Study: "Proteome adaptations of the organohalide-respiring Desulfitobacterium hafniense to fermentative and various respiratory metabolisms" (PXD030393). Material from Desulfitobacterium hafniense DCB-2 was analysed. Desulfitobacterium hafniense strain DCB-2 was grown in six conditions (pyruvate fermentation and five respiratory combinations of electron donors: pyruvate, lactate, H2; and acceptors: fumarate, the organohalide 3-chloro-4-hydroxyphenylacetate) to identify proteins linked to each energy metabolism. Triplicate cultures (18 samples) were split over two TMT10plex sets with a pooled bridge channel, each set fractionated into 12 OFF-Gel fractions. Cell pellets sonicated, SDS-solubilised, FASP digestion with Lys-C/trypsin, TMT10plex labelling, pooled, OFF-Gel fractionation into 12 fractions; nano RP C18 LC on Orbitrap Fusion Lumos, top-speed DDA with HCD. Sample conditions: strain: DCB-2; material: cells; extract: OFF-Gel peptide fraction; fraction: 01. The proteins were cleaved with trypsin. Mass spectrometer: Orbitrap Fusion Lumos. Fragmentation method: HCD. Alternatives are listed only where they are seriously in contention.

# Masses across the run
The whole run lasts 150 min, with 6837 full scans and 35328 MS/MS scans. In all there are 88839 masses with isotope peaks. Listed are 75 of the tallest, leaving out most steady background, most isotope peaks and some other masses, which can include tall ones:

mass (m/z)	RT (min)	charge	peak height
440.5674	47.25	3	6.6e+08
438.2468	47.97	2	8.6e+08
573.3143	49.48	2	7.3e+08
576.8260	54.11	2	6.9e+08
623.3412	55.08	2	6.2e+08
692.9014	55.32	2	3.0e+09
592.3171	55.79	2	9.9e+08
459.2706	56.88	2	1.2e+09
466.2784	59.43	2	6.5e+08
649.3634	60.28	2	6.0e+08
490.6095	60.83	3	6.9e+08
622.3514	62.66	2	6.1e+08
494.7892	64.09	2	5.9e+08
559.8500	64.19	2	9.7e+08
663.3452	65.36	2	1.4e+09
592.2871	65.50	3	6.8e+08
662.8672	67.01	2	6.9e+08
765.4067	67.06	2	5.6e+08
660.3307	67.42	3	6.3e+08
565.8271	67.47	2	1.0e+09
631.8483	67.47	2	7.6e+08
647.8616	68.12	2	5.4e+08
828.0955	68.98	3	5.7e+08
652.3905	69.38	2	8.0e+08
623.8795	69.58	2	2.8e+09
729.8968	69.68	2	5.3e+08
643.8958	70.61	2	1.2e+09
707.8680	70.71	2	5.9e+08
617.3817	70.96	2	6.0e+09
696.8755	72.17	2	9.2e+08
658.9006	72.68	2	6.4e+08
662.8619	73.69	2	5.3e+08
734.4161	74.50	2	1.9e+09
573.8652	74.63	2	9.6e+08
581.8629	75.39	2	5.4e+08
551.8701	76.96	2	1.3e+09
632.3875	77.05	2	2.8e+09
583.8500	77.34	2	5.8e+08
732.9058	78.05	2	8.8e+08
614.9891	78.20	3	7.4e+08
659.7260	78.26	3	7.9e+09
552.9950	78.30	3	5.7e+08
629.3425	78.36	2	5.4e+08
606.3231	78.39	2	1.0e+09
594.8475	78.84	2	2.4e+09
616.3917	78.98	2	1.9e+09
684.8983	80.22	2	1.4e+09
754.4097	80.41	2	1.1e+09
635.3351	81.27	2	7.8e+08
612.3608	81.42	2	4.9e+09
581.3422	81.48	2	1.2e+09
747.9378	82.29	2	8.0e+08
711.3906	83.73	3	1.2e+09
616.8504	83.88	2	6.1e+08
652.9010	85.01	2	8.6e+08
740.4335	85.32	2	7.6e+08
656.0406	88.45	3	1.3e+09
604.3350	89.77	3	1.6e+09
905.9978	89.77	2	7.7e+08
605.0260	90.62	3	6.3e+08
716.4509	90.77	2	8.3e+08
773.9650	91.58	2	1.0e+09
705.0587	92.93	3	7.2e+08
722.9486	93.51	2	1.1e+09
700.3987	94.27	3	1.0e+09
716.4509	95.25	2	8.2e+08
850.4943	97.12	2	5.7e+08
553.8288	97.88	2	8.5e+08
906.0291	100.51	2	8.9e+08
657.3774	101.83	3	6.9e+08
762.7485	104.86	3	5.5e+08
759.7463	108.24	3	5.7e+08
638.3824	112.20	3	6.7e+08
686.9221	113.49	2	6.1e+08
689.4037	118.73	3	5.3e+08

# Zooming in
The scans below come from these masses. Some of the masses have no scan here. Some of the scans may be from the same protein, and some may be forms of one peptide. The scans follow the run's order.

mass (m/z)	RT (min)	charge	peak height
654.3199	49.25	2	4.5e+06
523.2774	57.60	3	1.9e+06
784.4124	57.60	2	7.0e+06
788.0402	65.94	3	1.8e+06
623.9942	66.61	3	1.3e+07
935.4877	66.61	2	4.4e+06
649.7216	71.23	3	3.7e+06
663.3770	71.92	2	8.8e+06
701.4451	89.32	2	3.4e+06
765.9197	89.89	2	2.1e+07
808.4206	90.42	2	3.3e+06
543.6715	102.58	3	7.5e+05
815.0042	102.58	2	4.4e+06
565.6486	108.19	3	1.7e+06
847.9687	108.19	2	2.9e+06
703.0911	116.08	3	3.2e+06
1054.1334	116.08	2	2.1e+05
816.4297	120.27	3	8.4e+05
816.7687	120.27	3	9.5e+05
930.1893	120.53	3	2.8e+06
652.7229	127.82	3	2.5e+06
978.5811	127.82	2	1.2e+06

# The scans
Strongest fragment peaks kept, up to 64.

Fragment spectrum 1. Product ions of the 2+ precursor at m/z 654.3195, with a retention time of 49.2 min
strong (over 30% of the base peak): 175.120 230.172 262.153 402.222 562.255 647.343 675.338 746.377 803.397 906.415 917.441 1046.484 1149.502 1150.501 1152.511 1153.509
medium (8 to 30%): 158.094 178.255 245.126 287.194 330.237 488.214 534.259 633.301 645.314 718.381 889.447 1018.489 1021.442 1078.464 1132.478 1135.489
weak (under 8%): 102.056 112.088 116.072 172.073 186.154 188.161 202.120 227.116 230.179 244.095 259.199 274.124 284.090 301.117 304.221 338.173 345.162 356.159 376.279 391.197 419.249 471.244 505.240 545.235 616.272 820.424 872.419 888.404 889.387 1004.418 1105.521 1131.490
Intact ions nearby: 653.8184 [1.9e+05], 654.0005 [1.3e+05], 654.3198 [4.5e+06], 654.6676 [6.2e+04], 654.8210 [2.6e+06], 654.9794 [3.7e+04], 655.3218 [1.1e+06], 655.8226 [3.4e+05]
Candidates, best first: {"(tmt)-GDC(cam)LAGNESR": "99%"}
Source protein: GCN5-related N-acetyltransferase (Dhaf_3046, B8G008)
Fragment assignments: 262.153 y2 | 906.415 y8 | 562.255 b3 | 746.377 b5 | 675.338 b4 | 402.222 b2 | 917.441 b7 | 175.120 y1 | 803.397 b6 | 647.343 a4 | 1046.484 b8 | 230.172 cleaved tag | 158.094 y1-17 | 534.259 a3 | 633.301 y6 | 1018.489 a8 | 245.126 y2-17 | 1021.442 y9 | 645.314 prec-18^2 | 718.381 a5 | 889.447 a7 | 287.194 b1 | 488.214 y4-17 | 244.095 internal NE | 112.088 imm R-17 | 391.197 y3 | 172.073 internal GN | 102.056 imm E | 545.235 y5-17 | 616.272 y6-17 | 301.117 internal GNE | 1004.418 y9-17 | 888.404 y8-18 | 505.240 y4 | 274.124 internal C(cam)L | 345.162 internal C(cam)LA | 259.199 a1 | 889.387 y8-17

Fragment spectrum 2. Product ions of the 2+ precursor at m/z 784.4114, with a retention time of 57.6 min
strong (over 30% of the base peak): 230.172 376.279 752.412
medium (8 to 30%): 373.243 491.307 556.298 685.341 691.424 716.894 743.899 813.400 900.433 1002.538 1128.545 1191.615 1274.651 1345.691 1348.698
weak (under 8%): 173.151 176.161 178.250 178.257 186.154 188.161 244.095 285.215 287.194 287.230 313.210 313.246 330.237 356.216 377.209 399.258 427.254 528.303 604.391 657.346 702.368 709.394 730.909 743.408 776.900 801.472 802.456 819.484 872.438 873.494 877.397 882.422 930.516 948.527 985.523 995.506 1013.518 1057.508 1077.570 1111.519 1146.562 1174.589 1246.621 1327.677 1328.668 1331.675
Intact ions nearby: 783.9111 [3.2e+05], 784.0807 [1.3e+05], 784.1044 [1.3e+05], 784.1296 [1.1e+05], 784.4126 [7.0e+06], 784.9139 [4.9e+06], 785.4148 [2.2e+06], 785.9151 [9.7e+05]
Candidates, best first: {"(tmt)-M(ox)NEEQSIDK(tmt)": "99%"}
Source protein: Transcriptional regulator, GntR family (Dhaf_2930, B8FYN0)
Fragment assignments: 752.412 prec-64^2 | 230.172 cleaved tag | 376.279 y1 | 1128.545 b8-64 | 900.433 b6-64 | 685.341 b4-64 | 491.307 y2 | 691.424 y4 | 813.400 b5-64 | 556.298 b3-64 | 1191.615 y8 | 948.527 y6 | 604.391 y3 | 1013.518 b7-64 | 819.484 y5 | 427.254 b2-64 | 1077.570 y7 | 802.456 y5-17 | 377.209 b1 | 930.516 y6-18 | 801.472 y5-18 | 1174.589 y8-17 | 877.397 b5

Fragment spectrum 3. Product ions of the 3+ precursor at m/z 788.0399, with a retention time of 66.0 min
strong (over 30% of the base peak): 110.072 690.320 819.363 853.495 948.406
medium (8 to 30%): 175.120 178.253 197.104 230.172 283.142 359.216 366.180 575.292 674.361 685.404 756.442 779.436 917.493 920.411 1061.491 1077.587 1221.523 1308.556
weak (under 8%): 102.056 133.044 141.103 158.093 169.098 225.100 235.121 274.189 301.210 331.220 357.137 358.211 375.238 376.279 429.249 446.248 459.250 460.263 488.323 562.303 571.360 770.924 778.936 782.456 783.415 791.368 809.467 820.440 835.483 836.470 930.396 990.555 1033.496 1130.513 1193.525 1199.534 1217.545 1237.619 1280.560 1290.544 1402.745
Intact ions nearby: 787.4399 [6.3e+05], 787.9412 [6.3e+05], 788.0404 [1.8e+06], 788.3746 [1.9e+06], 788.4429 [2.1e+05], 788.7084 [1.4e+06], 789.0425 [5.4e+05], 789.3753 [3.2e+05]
Candidates, best first: {"(tmt)-ETDDEEIC(cam)SHPANM(ox)LTVR": "99%"}
Source protein: GCN5-related N-acetyltransferase (Dhaf_3046, B8G008)
Fragment assignments: 853.495 y8-64 | 948.406 b6 | 110.072 imm H | 690.320 b4 | 819.363 b5 | 1061.491 b7 | 920.411 a6 | 230.172 cleaved tag | 917.493 y8 | 575.292 b3 | 756.442 y7-64 | 175.120 y1 | 1221.523 b8 | 1077.587 y10-64 | 359.216 b1 | 685.404 y6-64 | 1308.556 b9 | 283.142 internal PAN | 197.104 internal SH-28 | 1237.619 y11-64 | 791.368 a5 | 133.044 imm C(cam) | 1290.544 b9-18 | 102.056 imm E | 990.555 y9-64 | 1033.496 a7 | 1193.525 a8 | 225.100 internal SH | 169.098 internal PA | 331.220 a1 | 488.323 y4 | 274.189 y2 | 571.360 y5-64 | 141.103 internal PA-28 | 1280.560 a9 | 358.211 y3-17 | 930.396 b6-18 | 460.263 b2 | 235.121 internal HP | 820.440 y7 | 375.238 y3 | 158.093 y1-17 | 459.250 y8^2

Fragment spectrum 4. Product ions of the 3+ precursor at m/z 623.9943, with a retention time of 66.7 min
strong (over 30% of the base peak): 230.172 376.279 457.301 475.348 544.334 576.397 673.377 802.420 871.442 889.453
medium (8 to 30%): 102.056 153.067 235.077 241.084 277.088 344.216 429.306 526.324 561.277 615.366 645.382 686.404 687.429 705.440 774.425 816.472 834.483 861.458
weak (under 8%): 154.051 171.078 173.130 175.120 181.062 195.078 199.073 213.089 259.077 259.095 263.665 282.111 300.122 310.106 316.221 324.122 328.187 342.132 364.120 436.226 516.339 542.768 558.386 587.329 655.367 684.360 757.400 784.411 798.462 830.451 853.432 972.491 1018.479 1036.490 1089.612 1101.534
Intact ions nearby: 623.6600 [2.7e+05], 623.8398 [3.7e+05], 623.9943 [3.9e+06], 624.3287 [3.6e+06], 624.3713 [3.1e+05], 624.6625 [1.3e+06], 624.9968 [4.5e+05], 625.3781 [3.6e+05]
Candidates, best first: {"(tmt)-NLSEESM(ox)EETVK(tmt)": "99%"}
Source protein: GCN5-related N-acetyltransferase (Dhaf_3210, B8G1H7)
Fragment assignments: 376.279 y1 | 576.397 y3 | 802.420 b5 | 673.377 b4 | 475.348 y2 | 871.442 b6-18 | 230.172 cleaved tag | 889.453 b6 | 544.334 b3 | 457.301 b2 | 705.440 y4 | 344.216 b1 | 834.483 y5 | 774.425 a5 | 645.382 a4 | 816.472 y5-18 | 102.056 imm E | 526.324 b3-18 | 687.429 y4-18 | 241.084 internal EE-18 | 277.088 internal M(ox)E | 429.306 a2 | 235.077 internal SM(ox) | 861.458 a6 | 655.367 b4-18 | 784.411 b5-18 | 259.095 internal EE | 1036.490 b7 | 972.491 b7-64 | 364.120 internal ESM(ox) | 259.077 internal M(ox)E-18 | 516.339 a3 | 558.386 y3-18 | 316.221 a1 | 1101.534 b8-64 | 1018.479 b7-18

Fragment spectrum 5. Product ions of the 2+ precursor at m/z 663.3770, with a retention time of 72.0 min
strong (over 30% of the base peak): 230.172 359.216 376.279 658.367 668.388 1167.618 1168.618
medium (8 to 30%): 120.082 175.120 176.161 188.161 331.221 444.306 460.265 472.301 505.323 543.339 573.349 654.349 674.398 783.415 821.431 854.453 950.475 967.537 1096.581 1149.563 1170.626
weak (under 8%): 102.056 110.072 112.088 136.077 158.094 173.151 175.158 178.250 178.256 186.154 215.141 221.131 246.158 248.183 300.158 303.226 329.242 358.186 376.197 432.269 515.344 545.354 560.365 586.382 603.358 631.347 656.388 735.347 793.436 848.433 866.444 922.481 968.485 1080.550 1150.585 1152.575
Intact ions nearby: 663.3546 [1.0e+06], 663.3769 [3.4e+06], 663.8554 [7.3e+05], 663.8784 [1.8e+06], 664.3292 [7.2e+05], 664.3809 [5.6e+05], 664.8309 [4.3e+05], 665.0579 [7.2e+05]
Candidates, best first: {"(tmt)-ELADYEK(tmt)": "99%"}
Source protein: GCN5-related N-acetyltransferase (Dhaf_1688, B8FPS0)
Fragment assignments: 230.172 cleaved tag | 658.367 b4 | 359.216 b1 | 668.388 y3 | 376.279 y1 | 472.301 b2 | 331.221 a1 | 967.537 y6 | 854.453 y5 | 950.475 b6 | 543.339 b3 | 783.415 y4 | 505.323 y2 | 821.431 b5 | 444.306 a2 | 136.077 imm Y | 922.481 a6 | 793.436 a5 | 515.344 a3 | 300.158 internal LAD | 102.056 imm E

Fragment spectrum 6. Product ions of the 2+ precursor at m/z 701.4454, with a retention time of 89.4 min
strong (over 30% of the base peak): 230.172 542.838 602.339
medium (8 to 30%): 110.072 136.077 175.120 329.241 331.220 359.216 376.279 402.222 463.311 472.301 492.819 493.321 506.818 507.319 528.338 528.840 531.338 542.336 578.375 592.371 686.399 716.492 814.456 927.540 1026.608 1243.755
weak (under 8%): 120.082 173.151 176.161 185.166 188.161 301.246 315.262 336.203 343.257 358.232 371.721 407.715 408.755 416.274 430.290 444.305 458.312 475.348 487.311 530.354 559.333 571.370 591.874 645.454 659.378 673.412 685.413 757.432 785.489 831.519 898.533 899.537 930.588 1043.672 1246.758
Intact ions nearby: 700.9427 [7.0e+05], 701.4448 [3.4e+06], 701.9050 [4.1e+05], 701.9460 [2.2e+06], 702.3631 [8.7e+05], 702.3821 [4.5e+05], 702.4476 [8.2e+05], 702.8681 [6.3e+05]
Candidates, best first: {"(tmt)-ELVDAGLVK(tmt)": "99%"}
Source protein: Transcriptional regulator, ArsR family (Dhaf_1200, B8G143)
Fragment assignments: 230.172 cleaved tag | 376.279 y1 | 359.216 b1 | 686.399 b4 | 472.301 b2 | 716.492 y5 | 927.540 b7 | 331.220 a1 | 1026.608 b8 | 814.456 b6 | 475.348 y2 | 571.370 b3 | 831.519 y6 | 757.432 b5 | 645.454 y4 | 444.305 a2 | 1043.672 y8 | 930.588 y7

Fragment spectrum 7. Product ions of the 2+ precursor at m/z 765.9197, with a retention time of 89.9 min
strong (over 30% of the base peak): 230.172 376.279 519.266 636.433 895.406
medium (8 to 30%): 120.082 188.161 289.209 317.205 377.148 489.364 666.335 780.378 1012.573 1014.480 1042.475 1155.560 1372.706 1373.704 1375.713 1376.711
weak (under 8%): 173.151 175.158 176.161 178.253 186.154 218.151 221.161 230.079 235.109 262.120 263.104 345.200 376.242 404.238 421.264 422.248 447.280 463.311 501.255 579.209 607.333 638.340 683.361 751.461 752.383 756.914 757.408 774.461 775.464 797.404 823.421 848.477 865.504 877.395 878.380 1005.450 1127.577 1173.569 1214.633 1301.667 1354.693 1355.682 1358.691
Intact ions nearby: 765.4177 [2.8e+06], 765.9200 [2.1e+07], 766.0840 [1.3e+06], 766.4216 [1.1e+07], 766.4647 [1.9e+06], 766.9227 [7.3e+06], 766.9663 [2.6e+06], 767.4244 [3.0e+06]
Candidates, best first: {"(tmt)-SSDFNDFIK(tmt)": "99%"}
Source protein: GCN5-related N-acetyltransferase (Dhaf_3210, B8G1H7)
Fragment assignments: 895.406 b6 | 230.172 cleaved tag | 519.266 b3 | 376.279 y1 | 636.433 y3 | 1042.475 b7 | 489.364 y2 | 317.205 b1 | 780.378 b5 | 1014.480 a7 | 1012.573 y6 | 666.335 b4 | 289.209 a1 | 1155.560 b8 | 120.082 imm F | 377.148 internal DFN | 865.504 y5 | 751.461 y4 | 404.238 b2 | 376.242 a2 | 638.340 a4 | 877.395 b6-18 | 878.380 b6-17 | 752.383 a5 | 1214.633 y8 | 501.255 b3-18 | 757.408 prec-17^2 | 235.109 internal DF-28 | 756.914 prec-18^2 | 848.477 y5-17 | 230.079 internal ND | 262.120 internal FN | 263.104 internal DF

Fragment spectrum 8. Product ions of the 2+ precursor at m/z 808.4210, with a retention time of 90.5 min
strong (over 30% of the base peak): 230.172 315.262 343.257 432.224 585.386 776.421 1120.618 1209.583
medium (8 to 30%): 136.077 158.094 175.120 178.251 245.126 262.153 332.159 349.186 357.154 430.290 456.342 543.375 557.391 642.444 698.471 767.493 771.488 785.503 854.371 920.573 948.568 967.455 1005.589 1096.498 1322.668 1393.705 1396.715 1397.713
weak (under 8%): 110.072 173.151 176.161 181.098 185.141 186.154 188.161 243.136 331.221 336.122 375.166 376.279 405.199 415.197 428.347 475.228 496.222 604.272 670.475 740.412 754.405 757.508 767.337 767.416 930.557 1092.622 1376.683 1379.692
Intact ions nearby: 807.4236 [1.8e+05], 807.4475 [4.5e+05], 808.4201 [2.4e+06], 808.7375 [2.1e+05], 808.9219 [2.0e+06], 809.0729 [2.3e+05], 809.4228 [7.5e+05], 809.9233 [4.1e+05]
Candidates, best first: no reliable match

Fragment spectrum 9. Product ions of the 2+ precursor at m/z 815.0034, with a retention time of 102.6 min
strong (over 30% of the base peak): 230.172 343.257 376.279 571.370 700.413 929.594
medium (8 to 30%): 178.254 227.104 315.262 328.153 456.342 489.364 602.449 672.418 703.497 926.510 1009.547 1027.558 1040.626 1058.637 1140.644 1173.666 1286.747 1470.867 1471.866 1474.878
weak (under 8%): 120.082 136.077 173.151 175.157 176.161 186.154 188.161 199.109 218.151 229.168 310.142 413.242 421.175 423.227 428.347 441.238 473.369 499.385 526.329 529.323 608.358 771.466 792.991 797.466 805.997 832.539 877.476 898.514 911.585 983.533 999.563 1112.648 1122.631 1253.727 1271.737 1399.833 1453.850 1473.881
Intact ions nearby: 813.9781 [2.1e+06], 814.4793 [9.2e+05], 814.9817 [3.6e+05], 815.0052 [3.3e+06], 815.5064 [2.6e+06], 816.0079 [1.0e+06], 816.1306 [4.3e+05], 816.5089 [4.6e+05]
Candidates, best first: {"(tmt)-LLDEPETILK(tmt)": "99%"}
Source protein: Tryptophan--tRNA ligase (trpS, B8FS34)
Fragment assignments: 230.172 cleaved tag | 571.370 b3 | 929.594 y6 | 343.257 b1 | 700.413 b4 | 376.279 y1 | 489.364 y2 | 315.262 a1 | 456.342 b2 | 1027.558 b7 | 1058.637 y7 | 703.497 y4 | 672.418 a4 | 926.510 b6 | 1286.747 y9 | 1173.666 y8 | 602.449 y3 | 1009.547 b7-18 | 328.153 internal PET | 1040.626 y7-18 | 1140.644 b8 | 227.104 internal EP | 310.142 internal PET-18 | 999.563 a7 | 1253.727 b9 | 1122.631 b8-18 | 441.238 internal PETI | 898.514 a6 | 1112.648 a8 | 428.347 a2 | 832.539 y5 | 797.466 b5 | 911.585 y6-18 | 805.997 prec-18^2 | 199.109 internal EP-28

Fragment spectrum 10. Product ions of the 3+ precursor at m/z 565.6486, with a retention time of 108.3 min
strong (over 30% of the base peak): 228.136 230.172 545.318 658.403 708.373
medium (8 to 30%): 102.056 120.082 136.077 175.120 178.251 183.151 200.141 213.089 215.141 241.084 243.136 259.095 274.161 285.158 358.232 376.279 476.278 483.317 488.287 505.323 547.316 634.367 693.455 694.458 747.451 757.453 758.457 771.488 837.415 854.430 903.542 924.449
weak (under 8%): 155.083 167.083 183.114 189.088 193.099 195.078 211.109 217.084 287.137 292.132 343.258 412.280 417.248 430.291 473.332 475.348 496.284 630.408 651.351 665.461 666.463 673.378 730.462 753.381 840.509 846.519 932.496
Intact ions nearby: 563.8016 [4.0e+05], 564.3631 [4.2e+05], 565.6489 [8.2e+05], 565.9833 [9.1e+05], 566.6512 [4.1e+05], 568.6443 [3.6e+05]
Candidates, best first: {"(tmt)-ISDLLSEGYALER": "99%"}
Source protein: Gamma-glutamyltransferase (Dhaf_3867, B8FS95)
Fragment assignments: 545.318 b3 | 658.403 b4 | 708.373 y6 | 230.172 cleaved tag | 924.449 y8 | 175.120 y1 | 136.077 imm Y | 488.287 y4 | 102.056 imm E | 771.488 b5 | 837.415 y7 | 651.351 y5 | 343.258 b1 | 840.509 b6-18 | 630.408 a4 | 417.248 y3 | 287.137 y2-17 | 412.280 b2-18 | 430.291 b2 | 292.132 internal GYA

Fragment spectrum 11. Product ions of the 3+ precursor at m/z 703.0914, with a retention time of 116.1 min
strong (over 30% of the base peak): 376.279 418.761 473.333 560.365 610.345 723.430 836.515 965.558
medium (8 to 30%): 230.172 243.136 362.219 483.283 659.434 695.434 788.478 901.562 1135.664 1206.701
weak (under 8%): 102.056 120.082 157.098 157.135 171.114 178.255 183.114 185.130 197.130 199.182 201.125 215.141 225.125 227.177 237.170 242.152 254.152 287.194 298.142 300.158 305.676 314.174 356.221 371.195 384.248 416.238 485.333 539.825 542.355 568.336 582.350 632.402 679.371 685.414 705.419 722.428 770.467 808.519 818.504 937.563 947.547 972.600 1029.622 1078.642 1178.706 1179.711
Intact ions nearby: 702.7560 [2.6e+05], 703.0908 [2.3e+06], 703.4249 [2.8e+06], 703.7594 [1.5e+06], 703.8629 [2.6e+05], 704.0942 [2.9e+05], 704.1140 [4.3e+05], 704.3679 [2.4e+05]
Candidates, best first: {"(tmt)-GPPELLELGAIEVSPK(tmt)": "99%"}
Source protein: GCN5-related N-acetyltransferase (Dhaf_3046, B8G008)
Fragment assignments: 723.430 b5 | 473.333 y2 | 965.558 b7 | 610.345 b4 | 560.365 y3 | 376.279 y1 | 836.515 b6 | 659.434 y4 | 788.478 y5 | 230.172 cleaved tag | 243.136 internal EL | 1206.701 b10 | 1135.664 b9 | 901.562 y6 | 695.434 a5 | 1078.642 b8 | 937.563 a7 | 770.467 y5-18 | 225.125 internal EL-18 | 215.141 internal EL-28 | 1029.622 y8 | 242.152 internal LGA | 287.194 b1 | 171.114 internal LG | 582.350 a4 | 808.519 a6 | 384.248 b2 | 157.135 internal AI-28 | 542.355 y3-18 | 102.056 imm E | 237.170 y2^2 | 300.158 internal ELG | 705.419 b5-18 | 947.547 b7-18 | 356.221 internal ELL | 371.195 internal ELGA | 818.504 b6-18 | 1179.711 a10+i | 1178.706 a10 | 679.371 internal PPELLE | 972.600 y7 | 227.177 internal LL | 199.182 internal LL-28 | 185.130 internal AI | 314.174 internal AIE

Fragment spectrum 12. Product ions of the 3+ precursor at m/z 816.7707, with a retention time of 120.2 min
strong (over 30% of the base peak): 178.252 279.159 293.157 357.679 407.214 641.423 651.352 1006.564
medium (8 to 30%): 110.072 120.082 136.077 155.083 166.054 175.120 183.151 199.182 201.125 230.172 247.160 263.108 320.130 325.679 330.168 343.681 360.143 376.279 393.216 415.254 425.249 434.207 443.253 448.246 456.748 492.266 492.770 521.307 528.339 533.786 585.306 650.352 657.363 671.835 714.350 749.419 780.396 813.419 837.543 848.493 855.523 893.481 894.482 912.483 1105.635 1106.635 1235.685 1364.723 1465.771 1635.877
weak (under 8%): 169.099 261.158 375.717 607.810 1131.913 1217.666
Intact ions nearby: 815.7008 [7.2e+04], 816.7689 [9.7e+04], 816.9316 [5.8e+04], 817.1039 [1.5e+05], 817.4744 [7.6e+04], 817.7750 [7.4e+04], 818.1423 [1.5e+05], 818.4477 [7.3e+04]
Candidates, best first: {"(tmt)-M(ox)AHEVVATEEVLIESLFER via the M+1 peak": "99%"}
Source protein: GCN5-related N-acetyltransferase (Dhaf_1688, B8FPS0)
Fragment assignments: 357.679 b4^2 | 407.214 b5^2 | 293.157 b3^2 | 651.352 y5 | 1006.564 y8 | 175.120 y1 | 456.748 b6^2 | 230.172 cleaved tag | 894.482 b6-18 | 893.481 y7 | 120.082 imm F | 533.786 b8-18^2 | 1106.635 y9+i | 714.350 b4 | 780.396 y6 | 749.419 b5-64 | 813.419 b5 | 1105.635 y9 | 585.306 b3 | 521.307 b3-64 | 492.770 b7^2+i | 434.207 y3-17 | 330.168 internal IES | 201.125 internal SL | 110.072 imm H | 443.253 internal LIES | 848.493 b6-64 | 492.266 b7^2 | 360.143 internal TEE | 448.246 b2 | 671.835 b10^2 | 912.483 b6 | 650.352 b4-64

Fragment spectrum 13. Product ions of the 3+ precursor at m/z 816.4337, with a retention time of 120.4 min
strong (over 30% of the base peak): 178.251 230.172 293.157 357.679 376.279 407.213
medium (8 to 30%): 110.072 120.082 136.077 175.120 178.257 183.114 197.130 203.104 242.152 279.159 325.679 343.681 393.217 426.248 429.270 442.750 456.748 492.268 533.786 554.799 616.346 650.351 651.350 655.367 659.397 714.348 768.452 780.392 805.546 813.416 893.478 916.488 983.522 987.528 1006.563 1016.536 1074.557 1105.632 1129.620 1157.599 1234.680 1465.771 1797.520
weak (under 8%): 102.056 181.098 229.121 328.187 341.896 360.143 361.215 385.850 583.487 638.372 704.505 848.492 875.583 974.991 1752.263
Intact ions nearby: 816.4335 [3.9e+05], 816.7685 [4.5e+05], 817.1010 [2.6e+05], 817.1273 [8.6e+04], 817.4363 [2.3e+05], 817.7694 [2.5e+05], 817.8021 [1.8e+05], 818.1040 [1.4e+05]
Candidates, best first: {"(tmt)-M(ox)AHEVVATEEVLIESLFER": "99%"}
Source protein: GCN5-related N-acetyltransferase (Dhaf_1688, B8FPS0)
Fragment assignments: 357.679 b4^2 | 407.213 b5^2 | 293.157 b3^2 | 230.172 cleaved tag | 1006.563 y8 | 175.120 y1 | 120.082 imm F | 893.478 y7 | 456.748 b6^2 | 780.392 y6 | 533.786 b8-18^2 | 651.350 y5 | 1105.632 y9 | 650.351 b4-64 | 492.268 b7^2 | 714.348 b4 | 813.416 b5 | 983.522 b7 | 1234.680 y10 | 110.072 imm H | 229.121 internal EV | 360.143 internal TEE | 848.492 b6-64 | 102.056 imm E | 328.187 internal EVV

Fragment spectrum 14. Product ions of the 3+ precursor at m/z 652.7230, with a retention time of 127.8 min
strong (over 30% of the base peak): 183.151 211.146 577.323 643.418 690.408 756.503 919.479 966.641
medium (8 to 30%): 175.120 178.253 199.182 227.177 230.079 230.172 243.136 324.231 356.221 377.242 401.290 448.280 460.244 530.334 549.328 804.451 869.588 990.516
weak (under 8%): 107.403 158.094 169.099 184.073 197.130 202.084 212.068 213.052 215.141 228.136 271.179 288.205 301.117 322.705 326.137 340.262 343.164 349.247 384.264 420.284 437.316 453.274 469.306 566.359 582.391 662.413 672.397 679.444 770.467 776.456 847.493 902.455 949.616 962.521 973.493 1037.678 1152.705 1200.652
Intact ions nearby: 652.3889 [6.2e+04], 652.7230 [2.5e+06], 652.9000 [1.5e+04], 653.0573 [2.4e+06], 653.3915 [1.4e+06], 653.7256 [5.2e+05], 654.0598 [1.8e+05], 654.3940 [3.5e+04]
Candidates, best first: {"(tmt)-FAEINDAPLILELIR": "99%"}
Source protein: GCN5-related N-acetyltransferase (Dhaf_1688, B8FPS0)
Fragment assignments: 577.323 b3 | 966.641 y8 | 919.479 b6 | 756.503 y6 | 690.408 b4 | 643.418 y5 | 183.151 internal PL-28 | 211.146 internal PL | 448.280 b2 | 869.588 y7 | 990.516 b7 | 175.120 y1 | 377.242 b1 | 530.334 y4 | 230.172 cleaved tag | 230.079 internal ND | 549.328 a3 | 324.231 internal PLI | 401.290 y3 | 356.221 internal ILE | 243.136 internal EI | 227.177 internal LI | 804.451 b5 | 199.182 internal LI-28 | 566.359 internal PLILE | 271.179 y2-17 | 349.247 a1 | 662.413 a4 | 288.205 y2 | 902.455 b6-17 | 1037.678 y9 | 228.136 internal IN | 343.164 internal IND | 202.084 internal ND-28 | 469.306 internal LILE | 672.397 b4-18 | 679.444 internal PLILEL | 1152.705 y10 | 384.264 y3-17 | 158.094 y1-17 | 420.284 a2 | 962.521 a7 | 215.141 internal EI-28 | 973.493 b7-17 | 437.316 internal PLIL | 1200.652 b9 | 169.099 internal AP | 301.117 internal NDA | 776.456 a5 | 949.616 y8-17 | 340.262 internal LIL

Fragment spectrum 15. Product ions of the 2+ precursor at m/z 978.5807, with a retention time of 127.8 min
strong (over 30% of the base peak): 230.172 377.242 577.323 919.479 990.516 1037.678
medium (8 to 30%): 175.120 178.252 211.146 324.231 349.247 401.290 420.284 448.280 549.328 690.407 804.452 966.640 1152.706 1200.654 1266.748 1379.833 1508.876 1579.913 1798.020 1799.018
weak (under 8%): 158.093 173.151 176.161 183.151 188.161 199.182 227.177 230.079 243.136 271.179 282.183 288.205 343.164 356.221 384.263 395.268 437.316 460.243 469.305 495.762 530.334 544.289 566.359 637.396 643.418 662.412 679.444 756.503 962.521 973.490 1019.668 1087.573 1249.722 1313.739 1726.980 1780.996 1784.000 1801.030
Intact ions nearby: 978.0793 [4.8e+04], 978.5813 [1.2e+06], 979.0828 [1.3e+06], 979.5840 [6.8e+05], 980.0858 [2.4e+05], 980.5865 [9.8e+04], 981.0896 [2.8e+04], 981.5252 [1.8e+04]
The same neutral mass as scan 14, at another charge and at about the same time. Shared peaks include scan 14's y2, y3, y4, y5, y6, y8, y9 and y10.
Candidates, best first: {"(tmt)-FAEINDAPLILELIR": "99%"}
Source protein: GCN5-related N-acetyltransferase (Dhaf_1688, B8FPS0)
Fragment assignments: 1037.678 y9 | 919.479 b6 | 230.172 cleaved tag | 990.516 b7 | 577.323 b3 | 377.242 b1 | 175.120 y1 | 966.640 y8 | 448.280 b2 | 1379.833 y12 | 401.290 y3 | 349.247 a1 | 1266.748 y11 | 1200.654 b9 | 690.407 b4 | 1579.913 y14 | 549.328 a3 | 211.146 internal PL | 324.231 internal PLI | 804.452 b5 | 1508.876 y13 | 1152.706 y10 | 420.284 a2 | 566.359 internal PLILE | 183.151 internal PL-28 | 271.179 y2-17 | 199.182 internal LI-28 | 643.418 y5 | 679.444 internal PLILEL | 243.136 internal EI | 356.221 internal ILE | 662.412 a4 | 1249.722 y11-17 | 1313.739 b10 | 227.177 internal LI | 230.079 internal ND | 756.503 y6 | 288.205 y2 | 395.268 internal APLI | 1019.668 y9-18 | 530.334 y4 | 158.093 y1-17 | 384.263 y3-17 | 282.183 internal APL | 437.316 internal PLIL | 469.305 internal LILE | 962.521 a7 | 1087.573 b8 | 343.164 internal IND | 973.490 b7-17

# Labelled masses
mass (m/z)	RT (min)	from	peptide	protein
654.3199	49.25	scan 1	(tmt)-GDC(cam)LAGNESR	GCN5-related N-acetyltransferase (B8G008)
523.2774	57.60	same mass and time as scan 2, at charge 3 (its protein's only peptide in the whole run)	(tmt)-M(ox)NEEQSIDK(tmt)	Transcriptional regulator, GntR family (B8FYN0) (rests on one peptide)
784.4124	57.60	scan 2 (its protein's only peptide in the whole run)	(tmt)-M(ox)NEEQSIDK(tmt)	Transcriptional regulator, GntR family (B8FYN0) (rests on one peptide)
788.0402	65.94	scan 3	(tmt)-ETDDEEIC(cam)SHPANM(ox)LTVR	GCN5-related N-acetyltransferase (B8G008)
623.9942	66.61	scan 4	(tmt)-NLSEESM(ox)EETVK(tmt)	GCN5-related N-acetyltransferase (B8G1H7)
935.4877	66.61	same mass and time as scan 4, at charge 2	(tmt)-NLSEESM(ox)EETVK(tmt)	GCN5-related N-acetyltransferase (B8G1H7)
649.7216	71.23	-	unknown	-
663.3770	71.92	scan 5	(tmt)-ELADYEK(tmt)	GCN5-related N-acetyltransferase (B8FPS0)
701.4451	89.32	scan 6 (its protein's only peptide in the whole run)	(tmt)-ELVDAGLVK(tmt)	Transcriptional regulator, ArsR family (B8G143) (rests on one peptide)
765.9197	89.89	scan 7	(tmt)-SSDFNDFIK(tmt)	GCN5-related N-acetyltransferase (B8G1H7)
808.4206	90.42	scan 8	unknown	-
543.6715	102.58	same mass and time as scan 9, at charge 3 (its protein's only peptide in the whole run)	(tmt)-LLDEPETILK(tmt)	trpS (rests on one peptide)
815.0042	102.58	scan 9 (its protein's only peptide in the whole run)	(tmt)-LLDEPETILK(tmt)	trpS (rests on one peptide)
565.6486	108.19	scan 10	(tmt)-ISDLLSEGYALER	Gamma-glutamyltransferase (B8FS95)
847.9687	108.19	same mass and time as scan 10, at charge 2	(tmt)-ISDLLSEGYALER	Gamma-glutamyltransferase (B8FS95)
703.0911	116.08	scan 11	(tmt)-GPPELLELGAIEVSPK(tmt)	GCN5-related N-acetyltransferase (B8G008)
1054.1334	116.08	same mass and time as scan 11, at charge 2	(tmt)-GPPELLELGAIEVSPK(tmt)	GCN5-related N-acetyltransferase (B8G008)
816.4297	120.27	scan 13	(tmt)-M(ox)AHEVVATEEVLIESLFER	GCN5-related N-acetyltransferase (B8FPS0)
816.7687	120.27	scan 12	(tmt)-M(ox)AHEVVATEEVLIESLFER via the M+1 peak	GCN5-related N-acetyltransferase (B8FPS0)
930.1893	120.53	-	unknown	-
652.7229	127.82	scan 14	(tmt)-FAEINDAPLILELIR	GCN5-related N-acetyltransferase (B8FPS0)
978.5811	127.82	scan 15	(tmt)-FAEINDAPLILELIR	GCN5-related N-acetyltransferase (B8FPS0)

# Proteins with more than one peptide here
- Scans 1, 3 and 11: 3 peptides of GCN5-related N-acetyltransferase (Dhaf_3046, B8G008). These scans cover residues 83-98, 161-178 and 202-211 of its 217 residues.
- Scans 4 and 7: 2 peptides of GCN5-related N-acetyltransferase (Dhaf_3210, B8G1H7). These scans cover residues 8-19 and 170-178 of its 304 residues.
- Scans 5, 12, 13, 14 and 15: 3 peptides of GCN5-related N-acetyltransferase (Dhaf_1688, B8FPS0). These scans cover residues 12-52 of its 166 residues.